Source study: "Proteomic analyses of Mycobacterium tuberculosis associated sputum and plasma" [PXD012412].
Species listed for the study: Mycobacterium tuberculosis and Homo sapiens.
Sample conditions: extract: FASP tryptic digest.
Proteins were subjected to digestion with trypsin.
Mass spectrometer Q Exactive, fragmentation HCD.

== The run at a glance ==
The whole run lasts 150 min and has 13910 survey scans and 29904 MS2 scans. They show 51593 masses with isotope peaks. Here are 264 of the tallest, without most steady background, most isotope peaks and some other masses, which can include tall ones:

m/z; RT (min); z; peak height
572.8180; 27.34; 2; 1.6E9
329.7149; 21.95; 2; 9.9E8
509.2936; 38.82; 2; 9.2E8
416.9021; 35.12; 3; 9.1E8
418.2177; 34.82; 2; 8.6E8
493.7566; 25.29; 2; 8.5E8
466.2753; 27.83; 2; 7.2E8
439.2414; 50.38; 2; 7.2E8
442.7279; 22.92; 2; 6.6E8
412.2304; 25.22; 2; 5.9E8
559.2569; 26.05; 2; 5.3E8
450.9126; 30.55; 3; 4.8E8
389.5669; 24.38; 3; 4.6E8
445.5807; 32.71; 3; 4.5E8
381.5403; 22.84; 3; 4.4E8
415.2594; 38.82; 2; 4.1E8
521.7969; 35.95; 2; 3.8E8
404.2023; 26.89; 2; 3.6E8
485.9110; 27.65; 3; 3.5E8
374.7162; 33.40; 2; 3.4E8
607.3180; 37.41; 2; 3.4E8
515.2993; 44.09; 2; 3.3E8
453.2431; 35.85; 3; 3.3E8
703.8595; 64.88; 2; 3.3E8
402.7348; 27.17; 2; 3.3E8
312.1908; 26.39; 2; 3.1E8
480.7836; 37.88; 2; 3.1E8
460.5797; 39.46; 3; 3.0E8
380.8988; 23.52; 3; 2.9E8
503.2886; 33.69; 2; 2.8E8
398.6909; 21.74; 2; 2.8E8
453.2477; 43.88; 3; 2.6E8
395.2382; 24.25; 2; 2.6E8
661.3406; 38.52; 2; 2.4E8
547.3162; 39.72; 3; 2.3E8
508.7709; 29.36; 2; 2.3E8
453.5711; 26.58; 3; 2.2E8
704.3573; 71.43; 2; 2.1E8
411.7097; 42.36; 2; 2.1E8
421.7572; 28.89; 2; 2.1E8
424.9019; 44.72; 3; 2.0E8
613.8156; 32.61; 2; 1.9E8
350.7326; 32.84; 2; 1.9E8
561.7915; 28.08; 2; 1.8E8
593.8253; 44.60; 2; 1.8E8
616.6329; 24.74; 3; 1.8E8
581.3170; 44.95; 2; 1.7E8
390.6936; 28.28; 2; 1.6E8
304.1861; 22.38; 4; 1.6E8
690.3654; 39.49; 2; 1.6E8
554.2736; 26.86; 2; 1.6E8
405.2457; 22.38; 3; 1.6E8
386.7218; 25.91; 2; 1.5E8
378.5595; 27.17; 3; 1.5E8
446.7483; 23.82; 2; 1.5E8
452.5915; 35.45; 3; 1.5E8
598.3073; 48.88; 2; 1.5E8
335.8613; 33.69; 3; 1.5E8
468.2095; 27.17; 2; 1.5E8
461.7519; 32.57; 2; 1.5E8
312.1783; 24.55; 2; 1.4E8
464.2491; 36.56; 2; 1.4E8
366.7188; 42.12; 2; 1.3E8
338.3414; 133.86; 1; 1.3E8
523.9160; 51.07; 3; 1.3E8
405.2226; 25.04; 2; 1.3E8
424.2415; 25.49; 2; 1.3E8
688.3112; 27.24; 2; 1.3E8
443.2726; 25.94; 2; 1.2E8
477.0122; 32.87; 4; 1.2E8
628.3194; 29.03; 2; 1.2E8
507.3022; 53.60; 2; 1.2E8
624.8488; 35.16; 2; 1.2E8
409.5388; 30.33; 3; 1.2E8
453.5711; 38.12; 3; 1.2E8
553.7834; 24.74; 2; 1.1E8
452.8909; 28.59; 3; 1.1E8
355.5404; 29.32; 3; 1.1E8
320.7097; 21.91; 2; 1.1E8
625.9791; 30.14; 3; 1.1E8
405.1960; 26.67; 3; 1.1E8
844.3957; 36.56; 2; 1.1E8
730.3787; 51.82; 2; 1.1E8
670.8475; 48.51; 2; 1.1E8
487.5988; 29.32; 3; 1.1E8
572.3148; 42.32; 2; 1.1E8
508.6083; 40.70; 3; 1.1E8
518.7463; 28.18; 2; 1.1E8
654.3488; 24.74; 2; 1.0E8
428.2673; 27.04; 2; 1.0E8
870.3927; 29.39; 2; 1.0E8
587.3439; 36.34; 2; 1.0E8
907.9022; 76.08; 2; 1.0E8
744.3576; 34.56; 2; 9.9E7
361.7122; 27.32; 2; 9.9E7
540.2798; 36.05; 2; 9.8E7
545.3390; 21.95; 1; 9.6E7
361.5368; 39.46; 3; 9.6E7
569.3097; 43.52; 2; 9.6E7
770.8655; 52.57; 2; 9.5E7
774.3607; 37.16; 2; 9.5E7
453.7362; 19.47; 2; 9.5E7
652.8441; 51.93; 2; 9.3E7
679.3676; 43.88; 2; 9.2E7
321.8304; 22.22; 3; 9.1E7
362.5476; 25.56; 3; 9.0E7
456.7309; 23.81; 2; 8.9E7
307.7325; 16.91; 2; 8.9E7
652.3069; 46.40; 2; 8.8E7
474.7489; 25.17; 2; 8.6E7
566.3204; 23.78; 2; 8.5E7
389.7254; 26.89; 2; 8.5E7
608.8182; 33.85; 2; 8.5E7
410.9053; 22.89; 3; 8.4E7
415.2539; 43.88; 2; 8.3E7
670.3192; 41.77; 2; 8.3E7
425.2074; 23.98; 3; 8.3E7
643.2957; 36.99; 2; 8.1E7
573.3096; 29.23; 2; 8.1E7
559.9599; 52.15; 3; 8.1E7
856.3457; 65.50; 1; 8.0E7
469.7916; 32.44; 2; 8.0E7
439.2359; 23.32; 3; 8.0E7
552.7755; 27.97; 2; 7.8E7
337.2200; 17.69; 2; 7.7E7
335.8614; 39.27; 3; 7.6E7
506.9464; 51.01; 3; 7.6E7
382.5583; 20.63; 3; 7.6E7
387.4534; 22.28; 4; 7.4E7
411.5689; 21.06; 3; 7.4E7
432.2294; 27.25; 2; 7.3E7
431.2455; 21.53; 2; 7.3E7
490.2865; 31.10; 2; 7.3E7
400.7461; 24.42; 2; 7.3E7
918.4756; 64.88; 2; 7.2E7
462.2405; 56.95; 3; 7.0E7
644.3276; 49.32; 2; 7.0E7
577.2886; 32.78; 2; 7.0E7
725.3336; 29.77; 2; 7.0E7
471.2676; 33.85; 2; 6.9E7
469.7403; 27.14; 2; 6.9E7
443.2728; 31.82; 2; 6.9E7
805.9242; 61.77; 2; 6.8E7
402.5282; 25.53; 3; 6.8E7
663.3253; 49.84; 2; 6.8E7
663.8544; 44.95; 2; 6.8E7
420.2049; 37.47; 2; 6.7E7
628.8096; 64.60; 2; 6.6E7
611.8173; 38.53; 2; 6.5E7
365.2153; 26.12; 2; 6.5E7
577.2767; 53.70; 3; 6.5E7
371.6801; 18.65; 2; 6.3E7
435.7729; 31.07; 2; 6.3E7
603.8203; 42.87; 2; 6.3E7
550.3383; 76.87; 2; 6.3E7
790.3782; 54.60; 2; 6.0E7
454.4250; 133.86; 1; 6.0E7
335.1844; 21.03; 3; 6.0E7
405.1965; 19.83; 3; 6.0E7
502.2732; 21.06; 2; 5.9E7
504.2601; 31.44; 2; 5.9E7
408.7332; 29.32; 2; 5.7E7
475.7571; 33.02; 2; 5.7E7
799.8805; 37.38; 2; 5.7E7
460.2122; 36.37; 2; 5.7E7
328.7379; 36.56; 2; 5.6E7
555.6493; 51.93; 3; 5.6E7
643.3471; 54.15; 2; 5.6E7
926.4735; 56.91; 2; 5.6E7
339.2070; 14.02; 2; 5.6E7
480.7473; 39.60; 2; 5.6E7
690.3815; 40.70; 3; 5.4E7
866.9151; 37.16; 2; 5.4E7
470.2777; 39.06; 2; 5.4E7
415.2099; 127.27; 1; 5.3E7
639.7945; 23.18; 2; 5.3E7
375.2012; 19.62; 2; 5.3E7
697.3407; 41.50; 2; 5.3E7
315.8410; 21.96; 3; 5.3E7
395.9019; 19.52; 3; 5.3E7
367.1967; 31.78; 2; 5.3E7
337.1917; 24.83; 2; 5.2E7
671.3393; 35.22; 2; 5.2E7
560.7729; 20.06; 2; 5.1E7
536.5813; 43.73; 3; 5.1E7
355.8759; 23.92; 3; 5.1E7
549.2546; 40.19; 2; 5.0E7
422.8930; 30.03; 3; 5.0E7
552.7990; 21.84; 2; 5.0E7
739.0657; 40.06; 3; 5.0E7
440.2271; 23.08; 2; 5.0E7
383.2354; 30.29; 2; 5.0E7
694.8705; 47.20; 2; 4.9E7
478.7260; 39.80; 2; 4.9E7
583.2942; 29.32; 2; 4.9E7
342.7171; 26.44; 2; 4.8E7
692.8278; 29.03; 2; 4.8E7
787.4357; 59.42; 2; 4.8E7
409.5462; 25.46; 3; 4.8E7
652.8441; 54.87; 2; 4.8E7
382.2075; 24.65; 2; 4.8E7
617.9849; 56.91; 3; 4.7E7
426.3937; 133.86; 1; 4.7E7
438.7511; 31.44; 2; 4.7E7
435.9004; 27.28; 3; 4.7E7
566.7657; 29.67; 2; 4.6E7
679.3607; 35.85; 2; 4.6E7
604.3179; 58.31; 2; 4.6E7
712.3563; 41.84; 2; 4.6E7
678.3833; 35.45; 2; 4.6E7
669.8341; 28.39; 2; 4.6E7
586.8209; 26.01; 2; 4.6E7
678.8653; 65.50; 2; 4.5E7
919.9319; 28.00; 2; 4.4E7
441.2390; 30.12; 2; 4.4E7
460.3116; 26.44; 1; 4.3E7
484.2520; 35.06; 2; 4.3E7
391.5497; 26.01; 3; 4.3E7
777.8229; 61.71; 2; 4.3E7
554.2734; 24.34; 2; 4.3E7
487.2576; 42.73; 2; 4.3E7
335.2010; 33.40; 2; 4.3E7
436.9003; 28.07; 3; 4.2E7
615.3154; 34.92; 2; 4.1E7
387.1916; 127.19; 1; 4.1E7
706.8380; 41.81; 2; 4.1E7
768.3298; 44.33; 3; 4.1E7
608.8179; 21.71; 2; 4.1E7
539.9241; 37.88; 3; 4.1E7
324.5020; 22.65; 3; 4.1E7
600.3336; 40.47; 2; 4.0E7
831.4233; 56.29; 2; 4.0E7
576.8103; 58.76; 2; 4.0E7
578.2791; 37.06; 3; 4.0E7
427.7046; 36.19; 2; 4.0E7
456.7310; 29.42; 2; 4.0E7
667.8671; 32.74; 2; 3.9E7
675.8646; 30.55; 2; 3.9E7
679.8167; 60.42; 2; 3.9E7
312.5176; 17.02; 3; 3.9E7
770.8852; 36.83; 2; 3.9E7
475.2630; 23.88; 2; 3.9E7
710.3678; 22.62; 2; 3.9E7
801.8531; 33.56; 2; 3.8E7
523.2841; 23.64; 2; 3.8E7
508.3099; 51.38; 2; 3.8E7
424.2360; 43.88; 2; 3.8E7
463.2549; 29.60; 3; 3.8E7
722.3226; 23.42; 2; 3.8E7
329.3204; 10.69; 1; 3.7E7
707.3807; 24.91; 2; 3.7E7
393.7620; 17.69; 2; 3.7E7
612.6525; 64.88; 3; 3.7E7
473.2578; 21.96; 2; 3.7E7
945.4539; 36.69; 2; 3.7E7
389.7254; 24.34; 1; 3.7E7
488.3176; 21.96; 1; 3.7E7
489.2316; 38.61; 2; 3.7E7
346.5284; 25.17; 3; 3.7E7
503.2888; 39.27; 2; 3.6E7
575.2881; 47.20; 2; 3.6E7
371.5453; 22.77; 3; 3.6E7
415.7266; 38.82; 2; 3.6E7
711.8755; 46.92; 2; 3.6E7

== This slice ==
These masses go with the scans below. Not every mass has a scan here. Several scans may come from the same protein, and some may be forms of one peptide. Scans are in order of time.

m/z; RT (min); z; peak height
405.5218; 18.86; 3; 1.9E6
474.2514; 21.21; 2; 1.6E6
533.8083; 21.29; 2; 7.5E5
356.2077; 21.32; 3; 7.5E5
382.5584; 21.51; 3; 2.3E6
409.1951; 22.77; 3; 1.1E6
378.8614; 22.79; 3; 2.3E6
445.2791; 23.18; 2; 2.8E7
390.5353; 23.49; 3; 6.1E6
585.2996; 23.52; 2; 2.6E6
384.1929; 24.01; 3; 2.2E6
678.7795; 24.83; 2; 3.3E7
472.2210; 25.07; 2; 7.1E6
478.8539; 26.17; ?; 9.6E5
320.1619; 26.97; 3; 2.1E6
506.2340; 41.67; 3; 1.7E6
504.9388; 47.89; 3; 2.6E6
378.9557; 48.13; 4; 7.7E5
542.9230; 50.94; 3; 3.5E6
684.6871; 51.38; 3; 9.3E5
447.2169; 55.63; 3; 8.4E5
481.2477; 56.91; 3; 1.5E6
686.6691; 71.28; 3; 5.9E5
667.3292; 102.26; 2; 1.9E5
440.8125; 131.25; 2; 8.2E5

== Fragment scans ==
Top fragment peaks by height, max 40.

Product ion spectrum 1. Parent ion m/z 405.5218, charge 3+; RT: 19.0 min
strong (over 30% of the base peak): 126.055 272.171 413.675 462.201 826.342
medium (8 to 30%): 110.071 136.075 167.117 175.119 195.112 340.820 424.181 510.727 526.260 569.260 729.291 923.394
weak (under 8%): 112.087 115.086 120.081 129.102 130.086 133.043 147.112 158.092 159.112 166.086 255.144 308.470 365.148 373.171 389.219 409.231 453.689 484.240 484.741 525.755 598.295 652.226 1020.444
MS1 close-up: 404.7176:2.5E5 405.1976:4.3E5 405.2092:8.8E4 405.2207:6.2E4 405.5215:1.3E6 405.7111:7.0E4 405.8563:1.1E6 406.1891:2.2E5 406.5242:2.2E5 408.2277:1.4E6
Annotation: 175.12 = y1+ +R; 272.17 = y2+ +P; 409.23 = y3+ +H; 569.26 = y4+ +C(cam); 729.29 = y5+ +C(cam); 365.15 = y5++; 826.34 = y6+ +P; 413.68 = y6++; 923.39 = y7+ +P; 462.20 = y7++; 308.47 = y7+++; 1020.44 = y8+ +P; 510.73 = y8++; 340.82 = y8+++; 373.17 = y9+++ +P; 195.11 = b2+ +PP; 389.22 = b4+ +PP; 158.09 = y1-NH3+; 255.14 = y2-NH3+; 453.69 = y7-NH3++; 167.12 = a2+; 652.23 = internal PPC(cam)C(cam)H; 110.07 = Imm-H; 112.09 = Imm-R-NH3; 133.04 = Imm-C(cam)
Proposed sequence: PPPPPC(cam)C(cam)HPR (confidence 99%)

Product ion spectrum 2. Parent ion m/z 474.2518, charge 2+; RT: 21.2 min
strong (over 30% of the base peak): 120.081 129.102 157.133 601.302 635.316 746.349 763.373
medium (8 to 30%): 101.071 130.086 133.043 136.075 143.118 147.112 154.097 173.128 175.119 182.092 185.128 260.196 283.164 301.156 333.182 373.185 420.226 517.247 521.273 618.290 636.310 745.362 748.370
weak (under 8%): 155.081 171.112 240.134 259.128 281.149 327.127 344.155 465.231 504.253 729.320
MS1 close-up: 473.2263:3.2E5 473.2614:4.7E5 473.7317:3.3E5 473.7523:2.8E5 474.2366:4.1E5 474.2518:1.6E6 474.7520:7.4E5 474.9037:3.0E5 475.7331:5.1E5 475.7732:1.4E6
Annotation: 147.11 = y1+ +K; 260.20 = y2+ +I; 635.32 = y5+ +C(cam)SQ; 748.37 = y6+ +P(ox); 129.10 = y1-H2O+; 130.09 = y1-NH3+; 618.29 = y5-NH3+; 101.07 = Imm-Q; 133.04 = Imm-C(cam)
Proposed sequence: KAP(ox)C(cam)SQIK (confidence 90%); else ALQSQSWK (confidence 10%)
More than one sequence is compatible with the scan.

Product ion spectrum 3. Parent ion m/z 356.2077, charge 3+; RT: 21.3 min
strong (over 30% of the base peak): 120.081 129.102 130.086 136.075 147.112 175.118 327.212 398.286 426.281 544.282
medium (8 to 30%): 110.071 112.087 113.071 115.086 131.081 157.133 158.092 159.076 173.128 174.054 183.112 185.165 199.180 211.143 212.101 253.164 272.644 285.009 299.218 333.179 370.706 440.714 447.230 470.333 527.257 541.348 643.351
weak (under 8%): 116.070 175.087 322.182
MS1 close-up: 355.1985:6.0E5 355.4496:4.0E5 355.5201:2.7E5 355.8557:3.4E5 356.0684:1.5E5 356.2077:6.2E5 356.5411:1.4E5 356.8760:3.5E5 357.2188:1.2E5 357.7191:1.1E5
Annotation: 175.12 = y1+ +R; 447.23 = y4+ +NAS; 544.28 = y5+ +P; 272.64 = y5++; 370.71 = y7++ +VP; 327.21 = b3+ +RGL; 426.28 = b4+ +V; 158.09 = y1-NH3+; 527.26 = y5-NH3+; 253.16 = b5-H2O++; 299.22 = a3+; 398.29 = a4+; 112.09 = Imm-R-NH3
Proposed sequence: RGLVPPNASR (confidence 99%)

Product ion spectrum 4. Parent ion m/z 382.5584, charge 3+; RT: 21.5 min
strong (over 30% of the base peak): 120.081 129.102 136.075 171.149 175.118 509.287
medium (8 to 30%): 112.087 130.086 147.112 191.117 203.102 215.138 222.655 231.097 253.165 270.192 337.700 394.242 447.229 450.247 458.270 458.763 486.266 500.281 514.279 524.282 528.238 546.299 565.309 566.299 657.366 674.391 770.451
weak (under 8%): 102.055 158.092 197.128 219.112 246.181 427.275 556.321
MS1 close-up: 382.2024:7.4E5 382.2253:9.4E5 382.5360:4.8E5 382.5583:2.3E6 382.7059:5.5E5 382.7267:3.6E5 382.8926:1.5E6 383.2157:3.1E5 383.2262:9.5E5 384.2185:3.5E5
Annotation: 147.11 = y1+ +K; 674.39 = y8+; 337.70 = y8++; 394.24 = y9++ +L; 129.10 = y1-H2O+; 130.09 = y1-NH3+; 500.28 = y6-H2O+; 657.37 = y8-NH3+; 770.45 = y9-NH3+
Proposed sequence: GNALLVGVGGTGK picked at isotope +3 (confidence 30%); else KTEEAVNKVK (confidence 10%)
More than one sequence is compatible with the scan.

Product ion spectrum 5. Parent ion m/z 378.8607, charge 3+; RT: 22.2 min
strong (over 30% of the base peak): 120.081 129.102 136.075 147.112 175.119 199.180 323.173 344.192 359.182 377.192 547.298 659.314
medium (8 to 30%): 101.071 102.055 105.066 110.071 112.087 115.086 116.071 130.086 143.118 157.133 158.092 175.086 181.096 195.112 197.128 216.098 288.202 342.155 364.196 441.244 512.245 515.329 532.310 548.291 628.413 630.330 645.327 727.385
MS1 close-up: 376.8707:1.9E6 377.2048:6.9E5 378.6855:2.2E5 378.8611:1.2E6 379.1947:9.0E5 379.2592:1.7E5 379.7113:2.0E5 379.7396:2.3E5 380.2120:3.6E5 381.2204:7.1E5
Annotation: 175.12 = y1+ +R; 377.19 = y2+ +W(ox); 547.30 = y4+ +GL; 344.19 = b3+ +KSQ; 441.24 = b4+ +P; 158.09 = y1-NH3+; 359.18 = y2-H2O+; 630.33 = y5-CH4SO+; 727.39 = y6-CH4SO+; 101.07 = Imm-Q; 112.09 = Imm-R-NH3
Proposed sequence: KSQPM(ox)GLW(ox)R (confidence 90%)

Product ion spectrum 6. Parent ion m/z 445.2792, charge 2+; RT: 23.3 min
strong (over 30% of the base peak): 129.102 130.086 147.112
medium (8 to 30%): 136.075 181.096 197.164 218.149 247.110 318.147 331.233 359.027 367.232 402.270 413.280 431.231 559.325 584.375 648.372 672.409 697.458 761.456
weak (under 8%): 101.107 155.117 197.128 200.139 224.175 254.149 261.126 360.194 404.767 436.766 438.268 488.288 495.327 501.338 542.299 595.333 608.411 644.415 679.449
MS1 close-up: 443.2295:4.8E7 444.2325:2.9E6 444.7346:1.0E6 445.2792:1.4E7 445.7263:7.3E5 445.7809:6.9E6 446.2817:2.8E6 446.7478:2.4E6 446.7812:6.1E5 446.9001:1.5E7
Annotation: 147.11 = y1+ +K; 218.15 = y2+ +A; 331.23 = y3+ +L; 402.27 = y4+ +A; 501.34 = y5+ +V; 648.37 = y6+ +M(ox); 761.46 = y7+ +L; 488.29 = b4+; 559.33 = b5+ +A; 672.41 = b6+ +L; 129.10 = y1-H2O+; 130.09 = y1-NH3+; 200.14 = y2-H2O+; 584.38 = y6-CH4SO+; 697.46 = y7-CH4SO+; 224.18 = b2-H2O+; 495.33 = b5-CH4SO+; 542.30 = b5-NH3+; 608.41 = b6-CH4SO+; 679.45 = b7-CH4SO+; 101.11 = a1+; 644.42 = a6+; 413.28 = parent-CH4SO++; 436.77 = parent-NH3++; 318.15 = internal M(ox)VA; 360.19 = internal LM(ox)V; 431.23 = internal LM(ox)VA
Proposed sequence: KLM(ox)VALAK (confidence 99%)

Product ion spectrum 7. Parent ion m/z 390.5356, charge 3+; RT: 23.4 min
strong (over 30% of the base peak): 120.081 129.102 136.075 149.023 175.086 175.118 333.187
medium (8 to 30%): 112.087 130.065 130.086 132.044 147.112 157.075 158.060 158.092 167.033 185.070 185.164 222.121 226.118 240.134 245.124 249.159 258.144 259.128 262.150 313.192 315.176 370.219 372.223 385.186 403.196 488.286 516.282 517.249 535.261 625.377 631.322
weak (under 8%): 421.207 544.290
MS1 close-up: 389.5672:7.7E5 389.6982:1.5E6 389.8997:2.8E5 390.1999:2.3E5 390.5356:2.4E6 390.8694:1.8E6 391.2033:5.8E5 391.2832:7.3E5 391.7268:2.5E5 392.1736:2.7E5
Annotation: 175.12 = y1+ +R; 262.15 = y2+ +S; 333.19 = y3+ +A; 535.26 = y4+ +W(ox); 258.14 = b2+ +EK; 421.21 = b3+ +Y; 158.09 = y1-NH3+; 245.12 = y2-NH3+; 315.18 = y3-H2O+; 517.25 = y4-H2O+; 259.13 = y4-H2O++; 240.13 = b2-H2O+; 403.20 = b3-H2O+; 516.28 = b4-H2O+; 112.09 = Imm-R-NH3; 136.08 = Imm-Y
Proposed sequence: EKYLTW(ox)ASR (confidence 90%)

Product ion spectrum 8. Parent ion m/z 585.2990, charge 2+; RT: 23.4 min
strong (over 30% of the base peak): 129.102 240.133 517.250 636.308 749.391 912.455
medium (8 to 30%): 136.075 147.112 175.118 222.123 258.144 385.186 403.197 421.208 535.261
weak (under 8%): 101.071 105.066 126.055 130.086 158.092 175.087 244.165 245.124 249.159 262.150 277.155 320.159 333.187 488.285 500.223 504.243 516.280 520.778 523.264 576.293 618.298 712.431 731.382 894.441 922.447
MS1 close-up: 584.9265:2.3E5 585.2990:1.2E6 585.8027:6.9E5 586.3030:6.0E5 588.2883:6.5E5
The same neutral mass as scan 7, in a different charge state and at about the same time. Recurring here: that scan's b2+, b3+, y1+, y2+, y3+ and y4+.
Annotation: 175.12 = y1+ +R; 262.15 = y2+ +S; 333.19 = y3+ +A; 535.26 = y4+ +W(ox); 636.31 = y5+ +T; 749.39 = y6+ +L; 912.46 = y7+ +Y; 520.78 = y8++ +K; 258.14 = b2+ +EK; 421.21 = b3+ +Y; 158.09 = y1-NH3+; 245.12 = y2-NH3+; 517.25 = y4-H2O+; 618.30 = y5-H2O+; 731.38 = y6-H2O+; 894.44 = y7-H2O+; 240.13 = b2-H2O+; 403.20 = b3-H2O+; 516.28 = b4-H2O+; 576.29 = parent-H2O++; 249.16 = internal YL-CO; 277.16 = internal YL; 136.08 = Imm-Y
Proposed sequence: EKYLTW(ox)ASR (confidence 90%)

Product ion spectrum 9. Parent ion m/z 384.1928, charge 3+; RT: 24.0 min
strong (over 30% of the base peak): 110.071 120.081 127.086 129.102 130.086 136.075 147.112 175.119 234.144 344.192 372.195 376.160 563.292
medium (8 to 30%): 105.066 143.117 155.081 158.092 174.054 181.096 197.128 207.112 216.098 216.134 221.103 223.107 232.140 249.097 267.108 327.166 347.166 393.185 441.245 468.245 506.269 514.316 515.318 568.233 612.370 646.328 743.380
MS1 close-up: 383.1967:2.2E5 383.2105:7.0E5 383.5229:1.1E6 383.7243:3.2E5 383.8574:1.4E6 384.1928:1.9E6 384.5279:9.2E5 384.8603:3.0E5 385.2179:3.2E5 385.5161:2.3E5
Compared with scan 5, the neutral mass is about 16.00 Da heavier. Shared peaks include that scan's b3+, b4+ and y1+. Shifted by that mass: that scan's y2+ to 393.19, y4+ to 563.29.
Annotation: 175.12 = y1+ +R; 393.19 = y2+ +W(diox); 506.27 = y3+ +L; 563.29 = y4+ +G; 216.13 = b2+ +KS; 344.19 = b3+ +Q; 441.25 = b4+ +P; 158.09 = y1-NH3+; 376.16 = y2-NH3+; 646.33 = y5-CH4SO+; 743.38 = y6-CH4SO+; 327.17 = b3-NH3+
Proposed sequence: KSQPM(ox)GLW(diox)R (confidence 90%)

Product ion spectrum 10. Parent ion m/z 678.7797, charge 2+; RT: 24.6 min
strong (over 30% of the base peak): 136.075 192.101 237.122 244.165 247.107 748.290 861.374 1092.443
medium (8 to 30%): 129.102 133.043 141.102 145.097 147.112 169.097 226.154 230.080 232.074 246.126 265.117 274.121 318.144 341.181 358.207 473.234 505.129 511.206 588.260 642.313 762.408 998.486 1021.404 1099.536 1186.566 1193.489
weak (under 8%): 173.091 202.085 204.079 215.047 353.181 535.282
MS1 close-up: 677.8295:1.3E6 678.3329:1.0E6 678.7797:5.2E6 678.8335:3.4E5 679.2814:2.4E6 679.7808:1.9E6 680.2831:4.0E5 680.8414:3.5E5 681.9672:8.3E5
Annotation: 147.11 = y1+ +K; 244.17 = y2+ +P; 358.21 = y3+ +N; 473.23 = y4+ +D; 588.26 = y5+ +D; 748.29 = y6+ +C(cam); 861.37 = y7+ +L; 1021.40 = y8+ +C(cam); 511.21 = y8++; 1092.44 = y9+ +A; 1193.49 = y10+ +T; 265.12 = b2+ +YT; 129.10 = y1-H2O+; 226.15 = y2-H2O+; 341.18 = y3-NH3+; 247.11 = b2-H2O+; 318.14 = b3-H2O+; 237.12 = a2+; 145.10 = internal TA-CO; 173.09 = internal TA; 204.08 = internal AC(cam)-CO; 232.07 = internal AC(cam); 246.13 = internal C(cam)L-CO; 274.12 = internal C(cam)L; 505.13 = internal C(cam)DDN; 133.04 = Imm-C(cam); 136.08 = Imm-Y
Proposed sequence: YTAC(cam)LC(cam)DDNPK (confidence 99%)

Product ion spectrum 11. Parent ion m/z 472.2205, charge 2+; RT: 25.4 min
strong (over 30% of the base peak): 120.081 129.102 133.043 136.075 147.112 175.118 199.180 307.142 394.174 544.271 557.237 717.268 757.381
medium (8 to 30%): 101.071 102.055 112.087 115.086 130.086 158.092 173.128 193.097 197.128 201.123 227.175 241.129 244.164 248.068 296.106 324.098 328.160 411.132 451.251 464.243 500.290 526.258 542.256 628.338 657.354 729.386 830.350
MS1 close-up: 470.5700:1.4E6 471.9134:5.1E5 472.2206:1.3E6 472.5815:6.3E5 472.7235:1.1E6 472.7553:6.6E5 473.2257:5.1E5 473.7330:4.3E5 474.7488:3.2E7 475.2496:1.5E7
Annotation: 147.11 = y1+ +K; 307.14 = y2+ +C(cam); 394.17 = y3+ +S; 557.24 = y4+ +Y; 717.27 = y5+ +C(cam); 830.35 = y6+ +L; 227.18 = b2+ +LL; 129.10 = y1-H2O+; 130.09 = y1-NH3+; 199.18 = a2+; 411.13 = internal C(cam)YS; 133.04 = Imm-C(cam); 136.08 = Imm-Y
Proposed sequence: LLC(cam)YSC(cam)K (confidence 99%)

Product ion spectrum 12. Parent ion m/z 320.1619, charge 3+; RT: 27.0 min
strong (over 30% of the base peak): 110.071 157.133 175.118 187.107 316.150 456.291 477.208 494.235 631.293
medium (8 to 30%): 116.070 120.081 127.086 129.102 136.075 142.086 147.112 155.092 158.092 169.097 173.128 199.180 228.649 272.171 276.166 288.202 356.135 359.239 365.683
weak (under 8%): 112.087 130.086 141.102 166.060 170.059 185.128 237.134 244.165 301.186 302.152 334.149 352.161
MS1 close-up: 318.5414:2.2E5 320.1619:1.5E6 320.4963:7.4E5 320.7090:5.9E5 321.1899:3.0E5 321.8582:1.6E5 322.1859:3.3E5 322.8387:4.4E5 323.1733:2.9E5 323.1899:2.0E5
Annotation: 175.12 = y1+ +R; 276.17 = y2+ +T; 494.24 = y3+ +W(diox); 631.29 = y4+ +H; 316.15 = y4++; 365.68 = y5++ +V; 158.09 = y1-NH3+; 477.21 = y3-NH3+; 237.13 = internal VH; 352.16 = internal DVH; 356.14 = internal HW(diox); 110.07 = Imm-H; 112.09 = Imm-R-NH3
Proposed sequence: IDVHW(diox)TR (confidence 90%)

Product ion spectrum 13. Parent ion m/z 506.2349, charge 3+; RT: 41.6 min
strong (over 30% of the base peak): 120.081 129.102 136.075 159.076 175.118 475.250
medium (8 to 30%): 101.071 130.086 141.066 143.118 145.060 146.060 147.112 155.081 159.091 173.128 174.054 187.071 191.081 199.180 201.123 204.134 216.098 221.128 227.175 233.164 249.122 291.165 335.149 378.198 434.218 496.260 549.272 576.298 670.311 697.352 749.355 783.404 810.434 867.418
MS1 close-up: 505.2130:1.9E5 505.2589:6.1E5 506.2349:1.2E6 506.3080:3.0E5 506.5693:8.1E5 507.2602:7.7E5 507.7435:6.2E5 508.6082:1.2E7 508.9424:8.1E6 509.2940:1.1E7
Annotation: 147.11 = y1+ +K; 204.13 = y2+ +G; 291.17 = y3+ +S; 378.20 = y4+ +S; 475.25 = y5+ +P; 576.30 = y6+ +T; 867.42 = y8+ +TW(kyn); 187.07 = b2+ +DA; 129.10 = y1-H2O+; 130.09 = y1-NH3+; 159.08 = a2+; 145.06 = internal SG; 216.10 = internal ASG; 221.13 = internal TF-CO; 249.12 = internal TF; 120.08 = Imm-F; 159.09 = Imm-W
Proposed sequence: DASGATFTW(kyn)TPSSGK (confidence 85%)

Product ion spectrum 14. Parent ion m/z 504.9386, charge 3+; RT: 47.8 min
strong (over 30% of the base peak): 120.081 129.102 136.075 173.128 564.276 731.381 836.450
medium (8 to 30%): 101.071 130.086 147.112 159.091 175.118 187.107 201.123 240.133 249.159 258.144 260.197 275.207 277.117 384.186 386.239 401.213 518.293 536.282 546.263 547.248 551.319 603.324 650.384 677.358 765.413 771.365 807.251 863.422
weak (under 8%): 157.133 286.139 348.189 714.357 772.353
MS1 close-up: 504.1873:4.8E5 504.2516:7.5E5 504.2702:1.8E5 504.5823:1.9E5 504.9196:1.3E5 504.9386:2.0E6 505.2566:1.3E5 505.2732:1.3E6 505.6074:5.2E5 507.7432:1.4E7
Annotation: 147.11 = y1+ +K; 275.21 = y2+ +K; 551.32 = y4+ +FE; 650.38 = y5+ +V; 765.41 = y6+ +D; 836.45 = y7+ +A; 401.21 = b4+; 564.28 = b5+ +Y; 677.36 = b6+ +L; 863.42 = b8+ +AD; 129.10 = y1-H2O+; 130.09 = y1-NH3+; 386.24 = y3-H2O+; 384.19 = b4-NH3+; 546.26 = b5-H2O+; 547.25 = b5-NH3+; 536.28 = a5+; 240.13 = internal EK-H2O; 258.14 = internal EK; 277.12 = internal FE; 286.14 = internal ADV; 348.19 = internal YLA; 120.08 = Imm-F; 136.08 = Imm-Y
Proposed sequence: KGTNYLADVFEKK (confidence 99%)

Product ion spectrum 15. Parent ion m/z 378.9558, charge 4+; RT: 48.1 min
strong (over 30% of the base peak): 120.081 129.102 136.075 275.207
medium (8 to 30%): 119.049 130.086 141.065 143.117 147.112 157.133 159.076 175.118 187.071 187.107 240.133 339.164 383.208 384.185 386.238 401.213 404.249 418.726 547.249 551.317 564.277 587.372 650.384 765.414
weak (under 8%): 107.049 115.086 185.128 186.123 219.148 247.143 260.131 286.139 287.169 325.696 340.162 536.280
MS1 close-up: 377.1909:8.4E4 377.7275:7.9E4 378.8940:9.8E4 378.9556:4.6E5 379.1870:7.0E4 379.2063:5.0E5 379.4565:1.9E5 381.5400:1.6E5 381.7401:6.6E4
Same neutral mass as scan 14, in a different charge state and at about the same time. Shared peaks include that scan's b4+, b5+, y1+, y2+, y4+, y5+ and y6+.
Annotation: 147.11 = y1+ +K; 275.21 = y2+ +K; 404.25 = y3+ +E; 551.32 = y4+ +F; 650.38 = y5+ +V; 325.70 = y5++; 765.41 = y6+ +D; 383.21 = y6++; 418.73 = y7++ +A; 186.12 = b2+ +KG; 287.17 = b3+ +T; 401.21 = b4+ +N; 564.28 = b5+ +Y; 129.10 = y1-H2O+; 130.09 = y1-NH3+; 386.24 = y3-H2O+; 384.19 = b4-NH3+; 547.25 = b5-NH3+; 536.28 = a5+; 141.07 = internal GT-H2O; 157.13 = internal LA-CO; 159.08 = internal GT; 185.13 = internal LA; 187.07 = internal AD; 219.15 = internal VF-CO; 247.14 = internal VF; 286.14 = internal ADV; 120.08 = Imm-F; 136.08 = Imm-Y
Proposed sequence: KGTNYLADVFEKK (confidence 99%)

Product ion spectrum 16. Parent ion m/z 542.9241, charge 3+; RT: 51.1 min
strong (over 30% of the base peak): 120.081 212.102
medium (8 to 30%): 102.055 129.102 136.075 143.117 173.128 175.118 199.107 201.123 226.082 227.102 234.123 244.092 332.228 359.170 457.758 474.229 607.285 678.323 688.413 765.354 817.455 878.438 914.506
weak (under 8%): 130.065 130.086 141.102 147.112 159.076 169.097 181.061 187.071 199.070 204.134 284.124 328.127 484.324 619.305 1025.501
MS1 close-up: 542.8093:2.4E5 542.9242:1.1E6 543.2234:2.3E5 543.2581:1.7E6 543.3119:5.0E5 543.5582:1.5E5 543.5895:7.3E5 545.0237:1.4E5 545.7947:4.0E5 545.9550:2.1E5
Annotation: 147.11 = y1+ +K; 332.23 = y2+ +K(cam); 607.29 = y4+ +C(cam)D; 678.32 = y5+ +A; 765.35 = y6+ +S; 878.44 = y7+ +L; 1025.50 = y8+ +F; 244.09 = b2+ +EN; 129.10 = y1-H2O+; 130.09 = y1-NH3+; 226.08 = b2-H2O+; 102.06 = a1+; 159.08 = internal SA; 173.13 = internal LS-CO; 201.12 = internal LS; 212.10 = internal PN; 359.17 = internal NFP; 120.08 = Imm-F
Proposed sequence: ENFPNFLSAC(cam)DK(cam)K (confidence 75%)

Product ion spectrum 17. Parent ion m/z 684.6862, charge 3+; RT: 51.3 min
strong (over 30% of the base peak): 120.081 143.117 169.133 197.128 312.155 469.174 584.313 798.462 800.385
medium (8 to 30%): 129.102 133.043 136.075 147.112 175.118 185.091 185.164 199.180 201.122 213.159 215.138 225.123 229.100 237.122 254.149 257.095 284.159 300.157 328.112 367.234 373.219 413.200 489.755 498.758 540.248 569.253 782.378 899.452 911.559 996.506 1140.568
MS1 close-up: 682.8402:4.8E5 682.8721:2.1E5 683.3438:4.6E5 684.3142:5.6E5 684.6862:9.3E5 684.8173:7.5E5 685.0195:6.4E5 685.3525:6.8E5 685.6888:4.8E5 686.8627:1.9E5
Annotation: 175.12 = y1+ +R; 798.46 = y6+; 911.56 = y7+ +I; 300.16 = b3+ +ELG; 225.12 = b2-H2O+; 215.14 = a2+; 133.04 = Imm-C(cam)
Proposed sequence: ELGIC(cam)PDDAAVIPIK(cam)NNR (confidence 35%)

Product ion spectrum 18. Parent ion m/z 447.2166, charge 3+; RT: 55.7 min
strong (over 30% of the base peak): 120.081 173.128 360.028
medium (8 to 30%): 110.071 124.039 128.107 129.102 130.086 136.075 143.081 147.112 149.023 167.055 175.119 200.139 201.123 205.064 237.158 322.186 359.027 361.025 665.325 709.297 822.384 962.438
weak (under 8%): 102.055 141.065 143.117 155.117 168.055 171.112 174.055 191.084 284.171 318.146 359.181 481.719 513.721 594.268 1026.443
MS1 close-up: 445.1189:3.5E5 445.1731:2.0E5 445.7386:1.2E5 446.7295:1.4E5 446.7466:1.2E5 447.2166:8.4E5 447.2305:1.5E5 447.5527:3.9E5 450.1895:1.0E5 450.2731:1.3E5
Annotation: 147.11 = y1+ +K; 284.17 = y2+ +H; 594.27 = y4+ +M(diox)F; 709.30 = y5+ +D; 822.38 = y6+ +I; 1026.44 = y8+ +GM(ox); 513.72 = y8++; 201.12 = b2+ +SI; 129.10 = y1-H2O+; 130.09 = y1-NH3+; 962.44 = y8-CH4SO+; 481.72 = y8-CH4SO++; 173.13 = a2+; 143.12 = internal IG-CO; 171.11 = internal IG; 205.06 = internal GM(ox); 318.15 = internal IGM(ox); 110.07 = Imm-H; 120.08 = Imm-F
Proposed sequence: SIIGM(ox)IDM(diox)FHK (confidence 90%)

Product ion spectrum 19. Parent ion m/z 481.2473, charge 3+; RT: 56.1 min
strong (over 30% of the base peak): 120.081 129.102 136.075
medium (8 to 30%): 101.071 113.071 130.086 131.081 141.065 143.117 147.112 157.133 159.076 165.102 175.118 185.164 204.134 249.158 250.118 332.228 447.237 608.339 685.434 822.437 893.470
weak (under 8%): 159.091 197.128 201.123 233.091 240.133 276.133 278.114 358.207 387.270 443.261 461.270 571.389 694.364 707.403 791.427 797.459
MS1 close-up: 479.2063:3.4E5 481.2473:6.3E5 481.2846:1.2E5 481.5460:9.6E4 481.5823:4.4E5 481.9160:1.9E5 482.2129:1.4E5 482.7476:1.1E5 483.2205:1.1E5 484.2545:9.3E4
Annotation: 147.11 = y1+ +K; 332.23 = y2+ +K(cam); 461.27 = y3+ +E; 608.34 = y4+ +F; 707.40 = y5+ +V; 822.44 = y6+ +D; 893.47 = y7+ +A; 447.24 = y7++; 159.08 = b2+ +GT; 129.10 = y1-H2O+; 130.09 = y1-NH3+; 443.26 = y3-H2O+; 141.07 = b2-H2O+; 131.08 = a2+; 250.12 = internal NY-CO; 278.11 = internal NY; 120.08 = Imm-F; 136.08 = Imm-Y
Proposed sequence: GTNYLADVFEK(cam)K (confidence 70%)

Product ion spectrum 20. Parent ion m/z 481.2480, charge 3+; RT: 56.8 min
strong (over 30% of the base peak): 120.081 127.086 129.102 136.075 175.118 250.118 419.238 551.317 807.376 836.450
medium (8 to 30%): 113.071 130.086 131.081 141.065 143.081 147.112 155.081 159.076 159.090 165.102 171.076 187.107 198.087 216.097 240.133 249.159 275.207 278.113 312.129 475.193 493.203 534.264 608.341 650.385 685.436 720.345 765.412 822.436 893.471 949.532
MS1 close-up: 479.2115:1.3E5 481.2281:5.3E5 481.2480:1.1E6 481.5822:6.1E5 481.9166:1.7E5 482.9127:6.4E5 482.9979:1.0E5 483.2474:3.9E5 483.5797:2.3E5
Compared with scan 14, the neutral mass is about 71.07 Da lighter. The peaks in common include scan 14's y1+, y2+, y4+, y5+, y6+ and y7+. Moved by the same mass: scan 14's b5+ to 493.20 (b4+ here).
Annotation: 147.11 = y1+ +K; 275.21 = y2+ +K; 551.32 = y4+ +FE; 650.39 = y5+ +V; 765.41 = y6+ +D; 836.45 = y7+ +A; 949.53 = y8+ +L; 216.10 = b2+ +(cam)-GT; 493.20 = b4+ +NY; 129.10 = y1-H2O+; 130.09 = y1-NH3+; 198.09 = b2-H2O+; 312.13 = b3-H2O+; 475.19 = b4-H2O+; 120.08 = Imm-F; 136.08 = Imm-Y
Proposed sequence: (cam)-GTNYLADVFEKK (confidence 60%)

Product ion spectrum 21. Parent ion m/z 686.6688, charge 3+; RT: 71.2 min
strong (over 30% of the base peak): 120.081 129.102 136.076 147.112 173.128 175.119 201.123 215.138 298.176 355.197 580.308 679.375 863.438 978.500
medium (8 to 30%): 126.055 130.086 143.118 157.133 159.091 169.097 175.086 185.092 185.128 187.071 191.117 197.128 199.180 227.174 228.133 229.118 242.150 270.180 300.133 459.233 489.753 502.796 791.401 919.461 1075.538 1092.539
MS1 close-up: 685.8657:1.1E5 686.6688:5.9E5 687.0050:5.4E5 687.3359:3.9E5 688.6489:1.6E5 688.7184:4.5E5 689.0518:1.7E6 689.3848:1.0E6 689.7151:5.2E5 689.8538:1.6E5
Annotation: 175.12 = y1+ +R; 580.31 = y4+ +YLE; 679.38 = y5+ +V; 978.50 = y7+ +PW(ox); 489.75 = y7++; 1092.54 = y8+ +N; 229.12 = b2+ +VE; 863.44 = y6-H2O+; 201.12 = a2+; 136.08 = Imm-Y; 159.09 = Imm-W
Proposed sequence: VENSM(ox)YIINPW(ox)VYLER (confidence 35%)

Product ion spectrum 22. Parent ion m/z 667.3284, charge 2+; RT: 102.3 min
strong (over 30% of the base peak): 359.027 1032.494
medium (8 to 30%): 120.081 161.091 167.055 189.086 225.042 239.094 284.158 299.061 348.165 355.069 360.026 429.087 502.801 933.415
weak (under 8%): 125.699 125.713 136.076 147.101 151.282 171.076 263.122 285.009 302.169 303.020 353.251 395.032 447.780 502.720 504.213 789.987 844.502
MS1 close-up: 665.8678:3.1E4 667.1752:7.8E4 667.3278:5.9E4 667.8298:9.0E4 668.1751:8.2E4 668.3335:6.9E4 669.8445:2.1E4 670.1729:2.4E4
Annotation: 1032.49 = y8+; 302.17 = b3+ +IST; 284.16 = b3-H2O+; 136.08 = Imm-Y
Proposed sequence: ISTPPEAYWNR (confidence 35%)

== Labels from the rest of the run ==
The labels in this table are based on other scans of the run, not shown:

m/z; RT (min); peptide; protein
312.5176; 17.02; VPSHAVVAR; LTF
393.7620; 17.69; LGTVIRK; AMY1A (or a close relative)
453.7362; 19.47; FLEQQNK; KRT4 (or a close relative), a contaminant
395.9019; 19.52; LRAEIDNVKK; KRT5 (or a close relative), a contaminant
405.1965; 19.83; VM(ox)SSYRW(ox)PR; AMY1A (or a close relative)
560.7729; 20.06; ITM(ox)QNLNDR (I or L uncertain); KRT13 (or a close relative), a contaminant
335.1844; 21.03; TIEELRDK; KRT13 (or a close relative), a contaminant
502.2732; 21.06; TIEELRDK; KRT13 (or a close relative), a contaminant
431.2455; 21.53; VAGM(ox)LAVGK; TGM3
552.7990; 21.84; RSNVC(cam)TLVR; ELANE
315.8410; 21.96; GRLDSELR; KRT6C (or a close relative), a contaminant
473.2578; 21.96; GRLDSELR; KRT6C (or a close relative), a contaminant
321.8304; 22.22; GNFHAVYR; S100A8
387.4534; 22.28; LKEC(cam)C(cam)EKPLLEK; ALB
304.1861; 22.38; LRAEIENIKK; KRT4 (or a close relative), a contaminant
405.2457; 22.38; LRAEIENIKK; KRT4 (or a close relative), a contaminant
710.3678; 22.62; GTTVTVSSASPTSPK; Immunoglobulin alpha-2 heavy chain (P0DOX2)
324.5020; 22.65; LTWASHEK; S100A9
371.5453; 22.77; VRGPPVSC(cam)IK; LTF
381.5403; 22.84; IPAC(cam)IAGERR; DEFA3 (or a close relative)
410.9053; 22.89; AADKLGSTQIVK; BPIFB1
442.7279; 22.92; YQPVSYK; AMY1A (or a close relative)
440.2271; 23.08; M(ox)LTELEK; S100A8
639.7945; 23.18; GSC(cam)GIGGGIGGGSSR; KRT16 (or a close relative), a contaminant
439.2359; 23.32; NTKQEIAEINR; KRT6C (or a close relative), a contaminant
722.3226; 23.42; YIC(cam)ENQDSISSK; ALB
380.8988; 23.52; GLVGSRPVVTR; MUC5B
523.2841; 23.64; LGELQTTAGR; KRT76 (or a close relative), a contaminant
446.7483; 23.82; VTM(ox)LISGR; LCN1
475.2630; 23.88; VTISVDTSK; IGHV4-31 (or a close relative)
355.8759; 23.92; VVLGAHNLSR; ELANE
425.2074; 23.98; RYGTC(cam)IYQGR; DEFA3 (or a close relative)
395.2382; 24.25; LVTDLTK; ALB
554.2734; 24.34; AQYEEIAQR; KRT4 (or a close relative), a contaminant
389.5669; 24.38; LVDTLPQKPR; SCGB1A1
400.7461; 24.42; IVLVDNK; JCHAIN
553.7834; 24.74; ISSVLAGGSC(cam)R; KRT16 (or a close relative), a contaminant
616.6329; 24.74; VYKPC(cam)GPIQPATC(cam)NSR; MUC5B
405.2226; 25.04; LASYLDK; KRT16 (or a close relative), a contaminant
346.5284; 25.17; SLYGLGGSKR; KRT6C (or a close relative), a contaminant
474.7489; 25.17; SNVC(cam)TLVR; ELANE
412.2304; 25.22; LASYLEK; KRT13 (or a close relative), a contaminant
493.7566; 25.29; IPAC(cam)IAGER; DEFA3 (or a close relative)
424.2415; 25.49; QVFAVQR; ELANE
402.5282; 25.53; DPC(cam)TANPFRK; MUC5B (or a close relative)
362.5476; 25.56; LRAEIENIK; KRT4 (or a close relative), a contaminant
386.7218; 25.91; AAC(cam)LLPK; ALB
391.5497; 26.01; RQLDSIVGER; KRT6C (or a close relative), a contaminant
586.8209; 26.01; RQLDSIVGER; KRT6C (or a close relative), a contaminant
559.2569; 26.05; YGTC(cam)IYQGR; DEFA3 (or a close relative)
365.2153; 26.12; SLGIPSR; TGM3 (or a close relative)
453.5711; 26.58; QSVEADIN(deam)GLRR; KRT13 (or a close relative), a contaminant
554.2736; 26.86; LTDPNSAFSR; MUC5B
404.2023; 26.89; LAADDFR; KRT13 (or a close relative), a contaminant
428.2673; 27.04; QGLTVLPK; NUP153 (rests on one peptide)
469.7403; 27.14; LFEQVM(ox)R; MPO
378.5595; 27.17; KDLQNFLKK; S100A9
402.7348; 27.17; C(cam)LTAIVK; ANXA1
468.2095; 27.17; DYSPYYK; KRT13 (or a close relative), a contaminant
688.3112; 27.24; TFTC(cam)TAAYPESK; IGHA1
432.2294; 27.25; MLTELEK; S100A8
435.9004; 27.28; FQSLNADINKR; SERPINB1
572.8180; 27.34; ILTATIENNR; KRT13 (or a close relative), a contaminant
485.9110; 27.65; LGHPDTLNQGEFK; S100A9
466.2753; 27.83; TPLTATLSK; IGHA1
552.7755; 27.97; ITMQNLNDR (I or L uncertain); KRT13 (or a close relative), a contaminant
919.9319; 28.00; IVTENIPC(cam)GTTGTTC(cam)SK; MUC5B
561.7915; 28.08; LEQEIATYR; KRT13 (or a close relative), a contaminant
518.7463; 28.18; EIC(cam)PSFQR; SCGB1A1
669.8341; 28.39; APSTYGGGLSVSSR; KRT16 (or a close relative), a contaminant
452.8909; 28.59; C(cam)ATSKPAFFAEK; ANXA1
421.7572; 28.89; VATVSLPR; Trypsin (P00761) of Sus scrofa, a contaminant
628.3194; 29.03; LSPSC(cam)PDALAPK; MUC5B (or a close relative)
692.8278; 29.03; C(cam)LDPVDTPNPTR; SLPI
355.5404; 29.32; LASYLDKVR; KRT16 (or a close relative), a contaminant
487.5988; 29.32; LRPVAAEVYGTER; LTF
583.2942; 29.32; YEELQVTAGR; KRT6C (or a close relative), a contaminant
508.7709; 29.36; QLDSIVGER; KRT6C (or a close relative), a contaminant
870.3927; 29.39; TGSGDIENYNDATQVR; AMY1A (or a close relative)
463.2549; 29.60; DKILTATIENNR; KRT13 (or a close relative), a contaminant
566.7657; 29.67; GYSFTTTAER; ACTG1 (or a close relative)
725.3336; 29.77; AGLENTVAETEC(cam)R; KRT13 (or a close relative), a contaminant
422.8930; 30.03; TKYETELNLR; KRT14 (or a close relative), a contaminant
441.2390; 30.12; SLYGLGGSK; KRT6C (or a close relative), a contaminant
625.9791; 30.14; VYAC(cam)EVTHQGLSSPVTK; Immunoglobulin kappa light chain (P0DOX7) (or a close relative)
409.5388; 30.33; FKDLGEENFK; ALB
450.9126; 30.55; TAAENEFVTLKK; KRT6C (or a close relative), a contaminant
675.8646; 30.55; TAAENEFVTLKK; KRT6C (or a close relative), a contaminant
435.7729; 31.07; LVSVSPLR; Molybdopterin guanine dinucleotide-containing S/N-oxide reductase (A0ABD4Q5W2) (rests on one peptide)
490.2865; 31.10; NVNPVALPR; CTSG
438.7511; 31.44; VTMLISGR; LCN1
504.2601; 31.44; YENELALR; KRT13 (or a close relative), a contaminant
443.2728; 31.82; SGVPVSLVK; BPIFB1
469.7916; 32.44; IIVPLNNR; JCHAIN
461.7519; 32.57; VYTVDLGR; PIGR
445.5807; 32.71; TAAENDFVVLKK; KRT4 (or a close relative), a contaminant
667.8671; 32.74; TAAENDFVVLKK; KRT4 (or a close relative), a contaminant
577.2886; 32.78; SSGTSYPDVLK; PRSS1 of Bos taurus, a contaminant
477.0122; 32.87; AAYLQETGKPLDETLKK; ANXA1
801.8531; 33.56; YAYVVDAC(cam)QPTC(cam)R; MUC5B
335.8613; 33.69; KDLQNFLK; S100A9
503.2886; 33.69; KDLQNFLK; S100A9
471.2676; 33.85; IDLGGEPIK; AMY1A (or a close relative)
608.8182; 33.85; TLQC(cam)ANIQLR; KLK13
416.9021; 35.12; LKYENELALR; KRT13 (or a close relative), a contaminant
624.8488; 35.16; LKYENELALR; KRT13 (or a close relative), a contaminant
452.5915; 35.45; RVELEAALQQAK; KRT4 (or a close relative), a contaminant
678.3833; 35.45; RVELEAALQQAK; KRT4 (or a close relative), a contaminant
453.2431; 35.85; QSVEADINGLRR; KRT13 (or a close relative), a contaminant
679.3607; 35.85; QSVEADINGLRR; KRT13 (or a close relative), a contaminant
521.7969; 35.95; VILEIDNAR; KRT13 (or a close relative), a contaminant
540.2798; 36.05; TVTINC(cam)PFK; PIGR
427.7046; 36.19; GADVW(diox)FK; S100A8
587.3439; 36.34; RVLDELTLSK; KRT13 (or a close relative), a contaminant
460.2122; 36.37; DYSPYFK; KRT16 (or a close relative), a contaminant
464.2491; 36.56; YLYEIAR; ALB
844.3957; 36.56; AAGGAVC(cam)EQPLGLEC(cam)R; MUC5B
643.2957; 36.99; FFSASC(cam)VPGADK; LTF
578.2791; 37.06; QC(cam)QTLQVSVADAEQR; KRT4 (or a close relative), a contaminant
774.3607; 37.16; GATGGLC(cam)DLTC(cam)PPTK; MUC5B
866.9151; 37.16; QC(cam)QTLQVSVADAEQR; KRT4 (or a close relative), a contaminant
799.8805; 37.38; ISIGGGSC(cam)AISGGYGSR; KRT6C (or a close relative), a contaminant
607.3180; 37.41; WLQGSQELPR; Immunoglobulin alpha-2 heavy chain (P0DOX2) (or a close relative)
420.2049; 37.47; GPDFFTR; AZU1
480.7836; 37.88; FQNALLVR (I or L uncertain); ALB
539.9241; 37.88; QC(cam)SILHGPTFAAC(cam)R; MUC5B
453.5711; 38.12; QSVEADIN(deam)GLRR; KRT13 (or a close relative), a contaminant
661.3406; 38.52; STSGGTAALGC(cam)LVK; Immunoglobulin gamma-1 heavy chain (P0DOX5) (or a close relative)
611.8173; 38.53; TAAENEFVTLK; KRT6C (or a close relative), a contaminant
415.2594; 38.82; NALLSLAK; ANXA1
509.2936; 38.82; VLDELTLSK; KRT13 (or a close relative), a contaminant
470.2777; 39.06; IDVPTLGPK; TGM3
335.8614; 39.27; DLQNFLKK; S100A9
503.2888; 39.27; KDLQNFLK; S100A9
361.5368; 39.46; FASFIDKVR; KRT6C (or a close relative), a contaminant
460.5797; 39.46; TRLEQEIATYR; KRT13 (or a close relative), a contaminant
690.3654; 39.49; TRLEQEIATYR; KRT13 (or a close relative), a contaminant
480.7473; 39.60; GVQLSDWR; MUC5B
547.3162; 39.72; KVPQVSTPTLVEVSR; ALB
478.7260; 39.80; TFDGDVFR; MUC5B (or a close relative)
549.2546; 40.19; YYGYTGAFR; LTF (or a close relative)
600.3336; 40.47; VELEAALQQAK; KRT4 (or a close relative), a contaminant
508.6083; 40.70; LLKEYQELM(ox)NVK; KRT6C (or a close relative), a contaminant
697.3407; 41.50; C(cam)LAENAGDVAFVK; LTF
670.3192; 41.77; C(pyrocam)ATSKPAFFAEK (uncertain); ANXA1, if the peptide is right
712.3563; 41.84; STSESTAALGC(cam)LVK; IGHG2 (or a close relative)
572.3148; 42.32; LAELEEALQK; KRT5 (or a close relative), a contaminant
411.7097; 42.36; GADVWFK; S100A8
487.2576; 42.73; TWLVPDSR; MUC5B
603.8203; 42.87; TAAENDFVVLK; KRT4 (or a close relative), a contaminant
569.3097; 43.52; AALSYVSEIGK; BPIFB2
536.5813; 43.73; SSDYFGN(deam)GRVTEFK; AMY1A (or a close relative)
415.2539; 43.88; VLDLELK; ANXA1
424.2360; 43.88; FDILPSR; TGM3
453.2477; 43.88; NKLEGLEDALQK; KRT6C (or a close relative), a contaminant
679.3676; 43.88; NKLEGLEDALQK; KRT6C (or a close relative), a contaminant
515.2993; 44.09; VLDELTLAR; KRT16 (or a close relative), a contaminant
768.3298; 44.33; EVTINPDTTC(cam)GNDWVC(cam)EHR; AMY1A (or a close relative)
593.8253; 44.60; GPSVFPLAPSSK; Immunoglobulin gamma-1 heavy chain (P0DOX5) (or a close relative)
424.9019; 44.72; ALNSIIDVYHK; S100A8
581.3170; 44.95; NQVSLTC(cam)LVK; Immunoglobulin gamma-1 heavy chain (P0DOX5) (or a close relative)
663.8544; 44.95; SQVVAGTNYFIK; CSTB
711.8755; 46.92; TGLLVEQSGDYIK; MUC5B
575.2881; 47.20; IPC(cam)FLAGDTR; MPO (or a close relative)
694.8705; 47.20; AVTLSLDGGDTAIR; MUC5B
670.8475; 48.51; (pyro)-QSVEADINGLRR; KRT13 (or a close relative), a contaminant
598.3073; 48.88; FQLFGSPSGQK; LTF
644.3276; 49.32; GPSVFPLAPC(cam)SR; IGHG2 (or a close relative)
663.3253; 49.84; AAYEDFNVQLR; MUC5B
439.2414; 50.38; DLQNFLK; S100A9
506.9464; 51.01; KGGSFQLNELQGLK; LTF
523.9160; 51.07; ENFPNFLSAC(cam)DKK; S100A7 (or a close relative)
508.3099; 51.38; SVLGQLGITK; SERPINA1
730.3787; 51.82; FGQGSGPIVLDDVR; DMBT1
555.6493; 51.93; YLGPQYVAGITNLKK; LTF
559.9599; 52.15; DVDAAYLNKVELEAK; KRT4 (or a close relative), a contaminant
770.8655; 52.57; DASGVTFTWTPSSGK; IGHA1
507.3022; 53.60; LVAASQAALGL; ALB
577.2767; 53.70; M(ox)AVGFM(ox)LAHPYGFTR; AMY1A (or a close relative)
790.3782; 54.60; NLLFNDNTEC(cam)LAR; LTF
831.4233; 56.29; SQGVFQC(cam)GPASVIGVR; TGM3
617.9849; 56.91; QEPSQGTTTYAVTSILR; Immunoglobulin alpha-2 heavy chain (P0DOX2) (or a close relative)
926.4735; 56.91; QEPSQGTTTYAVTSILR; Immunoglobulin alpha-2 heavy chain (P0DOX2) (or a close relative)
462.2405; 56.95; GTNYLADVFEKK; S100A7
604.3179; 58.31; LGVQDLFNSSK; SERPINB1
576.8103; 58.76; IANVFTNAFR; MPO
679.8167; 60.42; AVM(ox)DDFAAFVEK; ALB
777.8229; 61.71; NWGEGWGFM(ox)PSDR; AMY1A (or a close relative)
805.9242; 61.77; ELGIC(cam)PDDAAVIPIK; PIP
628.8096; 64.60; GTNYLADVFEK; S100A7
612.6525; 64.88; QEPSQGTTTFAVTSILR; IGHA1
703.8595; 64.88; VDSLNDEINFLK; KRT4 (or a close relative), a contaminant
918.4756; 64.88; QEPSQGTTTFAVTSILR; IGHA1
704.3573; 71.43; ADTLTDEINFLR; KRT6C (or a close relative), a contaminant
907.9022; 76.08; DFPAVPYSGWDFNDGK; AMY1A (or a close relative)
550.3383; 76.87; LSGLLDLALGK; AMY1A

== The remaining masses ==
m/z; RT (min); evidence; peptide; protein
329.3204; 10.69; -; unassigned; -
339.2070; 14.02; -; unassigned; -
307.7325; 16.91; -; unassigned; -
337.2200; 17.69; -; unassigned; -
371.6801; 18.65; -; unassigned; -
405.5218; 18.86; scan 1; PPPPPC(cam)C(cam)HPR; Immunoglobulin alpha-2 heavy chain (P0DOX2) (or a close relative)
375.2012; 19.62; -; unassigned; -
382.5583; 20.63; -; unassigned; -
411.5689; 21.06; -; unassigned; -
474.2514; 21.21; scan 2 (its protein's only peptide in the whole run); KAP(ox)C(cam)SQIK; MYO18B (rests on one peptide)
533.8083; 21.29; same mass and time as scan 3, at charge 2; RGLVPPNASR; LGALS7
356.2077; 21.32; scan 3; RGLVPPNASR; LGALS7
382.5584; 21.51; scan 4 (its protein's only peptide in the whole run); GNALLVGVGGTGK picked at isotope +3 (only a guess); DNAH6, if the peptide is right (rests on one peptide)
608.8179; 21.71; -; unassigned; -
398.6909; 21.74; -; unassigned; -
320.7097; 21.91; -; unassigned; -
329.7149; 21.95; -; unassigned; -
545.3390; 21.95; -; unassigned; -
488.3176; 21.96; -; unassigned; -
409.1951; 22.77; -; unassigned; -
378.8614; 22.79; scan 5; KSQPM(ox)GLW(ox)R; AZGP1
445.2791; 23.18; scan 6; KLM(ox)VALAK; ANXA2 (or a close relative)
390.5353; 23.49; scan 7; EKYLTW(ox)ASR; Immunoglobulin alpha-2 heavy chain (P0DOX2) (or a close relative)
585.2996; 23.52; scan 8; EKYLTW(ox)ASR; Immunoglobulin alpha-2 heavy chain (P0DOX2) (or a close relative)
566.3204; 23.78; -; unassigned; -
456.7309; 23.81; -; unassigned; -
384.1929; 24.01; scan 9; KSQPM(ox)GLW(diox)R; AZGP1
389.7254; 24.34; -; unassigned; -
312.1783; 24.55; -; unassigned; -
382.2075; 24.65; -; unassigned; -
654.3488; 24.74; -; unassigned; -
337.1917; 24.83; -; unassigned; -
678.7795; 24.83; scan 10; YTAC(cam)LC(cam)DDNPK; PIP
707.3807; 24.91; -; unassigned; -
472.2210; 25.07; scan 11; LLC(cam)YSC(cam)K; PSCA
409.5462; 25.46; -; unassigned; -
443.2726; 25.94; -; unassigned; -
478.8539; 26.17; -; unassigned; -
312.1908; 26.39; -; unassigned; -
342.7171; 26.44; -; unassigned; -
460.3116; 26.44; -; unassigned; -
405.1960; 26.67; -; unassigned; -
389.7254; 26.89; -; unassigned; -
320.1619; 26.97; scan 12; IDVHW(diox)TR; AZGP1
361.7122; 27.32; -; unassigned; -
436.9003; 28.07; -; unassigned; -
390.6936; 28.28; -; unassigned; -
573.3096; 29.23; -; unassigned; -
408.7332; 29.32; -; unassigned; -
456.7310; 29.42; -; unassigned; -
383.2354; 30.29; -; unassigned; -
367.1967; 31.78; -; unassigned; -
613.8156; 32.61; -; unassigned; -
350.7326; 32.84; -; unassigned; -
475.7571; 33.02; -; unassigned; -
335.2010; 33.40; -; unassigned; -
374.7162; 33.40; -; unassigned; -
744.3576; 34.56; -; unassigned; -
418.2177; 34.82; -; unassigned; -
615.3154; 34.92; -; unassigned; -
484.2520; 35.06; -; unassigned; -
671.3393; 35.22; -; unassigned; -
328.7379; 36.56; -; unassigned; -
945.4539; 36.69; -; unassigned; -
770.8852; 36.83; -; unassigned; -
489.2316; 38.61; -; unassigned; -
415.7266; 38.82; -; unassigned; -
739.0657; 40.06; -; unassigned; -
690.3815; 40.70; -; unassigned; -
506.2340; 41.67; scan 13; DASGATFTW(kyn)TPSSGK; Immunoglobulin alpha-2 heavy chain (P0DOX2) (or a close relative)
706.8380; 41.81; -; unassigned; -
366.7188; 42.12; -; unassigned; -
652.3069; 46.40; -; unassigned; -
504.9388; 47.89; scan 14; KGTNYLADVFEKK; S100A7
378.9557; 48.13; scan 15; KGTNYLADVFEKK; S100A7
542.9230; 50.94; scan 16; ENFPNFLSAC(cam)DK(cam)K (uncertain); S100A7 (or a close relative), if the peptide is right
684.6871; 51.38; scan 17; ELGIC(cam)PDDAAVIPIK(cam)NNR (only a guess); PIP, if the peptide is right
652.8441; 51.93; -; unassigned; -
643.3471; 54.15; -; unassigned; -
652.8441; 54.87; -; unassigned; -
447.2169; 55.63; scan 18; SIIGM(ox)IDM(diox)FHK; S100A7 (or a close relative)
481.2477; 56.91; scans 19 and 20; GTNYLADVFEK(cam)K (uncertain); S100A7, if the peptide is right
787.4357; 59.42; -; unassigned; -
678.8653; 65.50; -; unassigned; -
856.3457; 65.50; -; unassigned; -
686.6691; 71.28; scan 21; VENSM(ox)YIINPW(ox)VYLER (only a guess); LEG1, if the peptide is right
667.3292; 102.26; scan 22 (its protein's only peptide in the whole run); ISTPPEAYWNR (only a guess); B3GNT2, if the peptide is right (rests on one peptide)
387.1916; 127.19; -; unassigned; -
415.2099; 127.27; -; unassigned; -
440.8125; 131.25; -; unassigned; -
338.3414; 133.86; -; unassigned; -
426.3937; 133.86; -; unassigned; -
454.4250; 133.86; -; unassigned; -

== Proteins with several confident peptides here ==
- Scans 1, 7, 8 and 13: 3 peptides of Immunoglobulin alpha-2 heavy chain (P0DOX2). These scans cover residues 219-228, 256-270 and 376-384 of its 455 residues. Each could also come from a close relative.
- Scans 5, 9 and 12: 2 peptides of Zinc-alpha-2-glycoprotein (AZGP1, P25311). These scans cover residues 67-75 and 235-241 of its 298 residues.
- Scans 14, 15 and 18: 2 peptides of Protein S100-A7 (S100A7, P31151). These scans cover residues 9-19 and 50-62 of its 101 residues. 1 of the peptides could also come from a close relative. Scans 16, 19 and 20 may belong here too.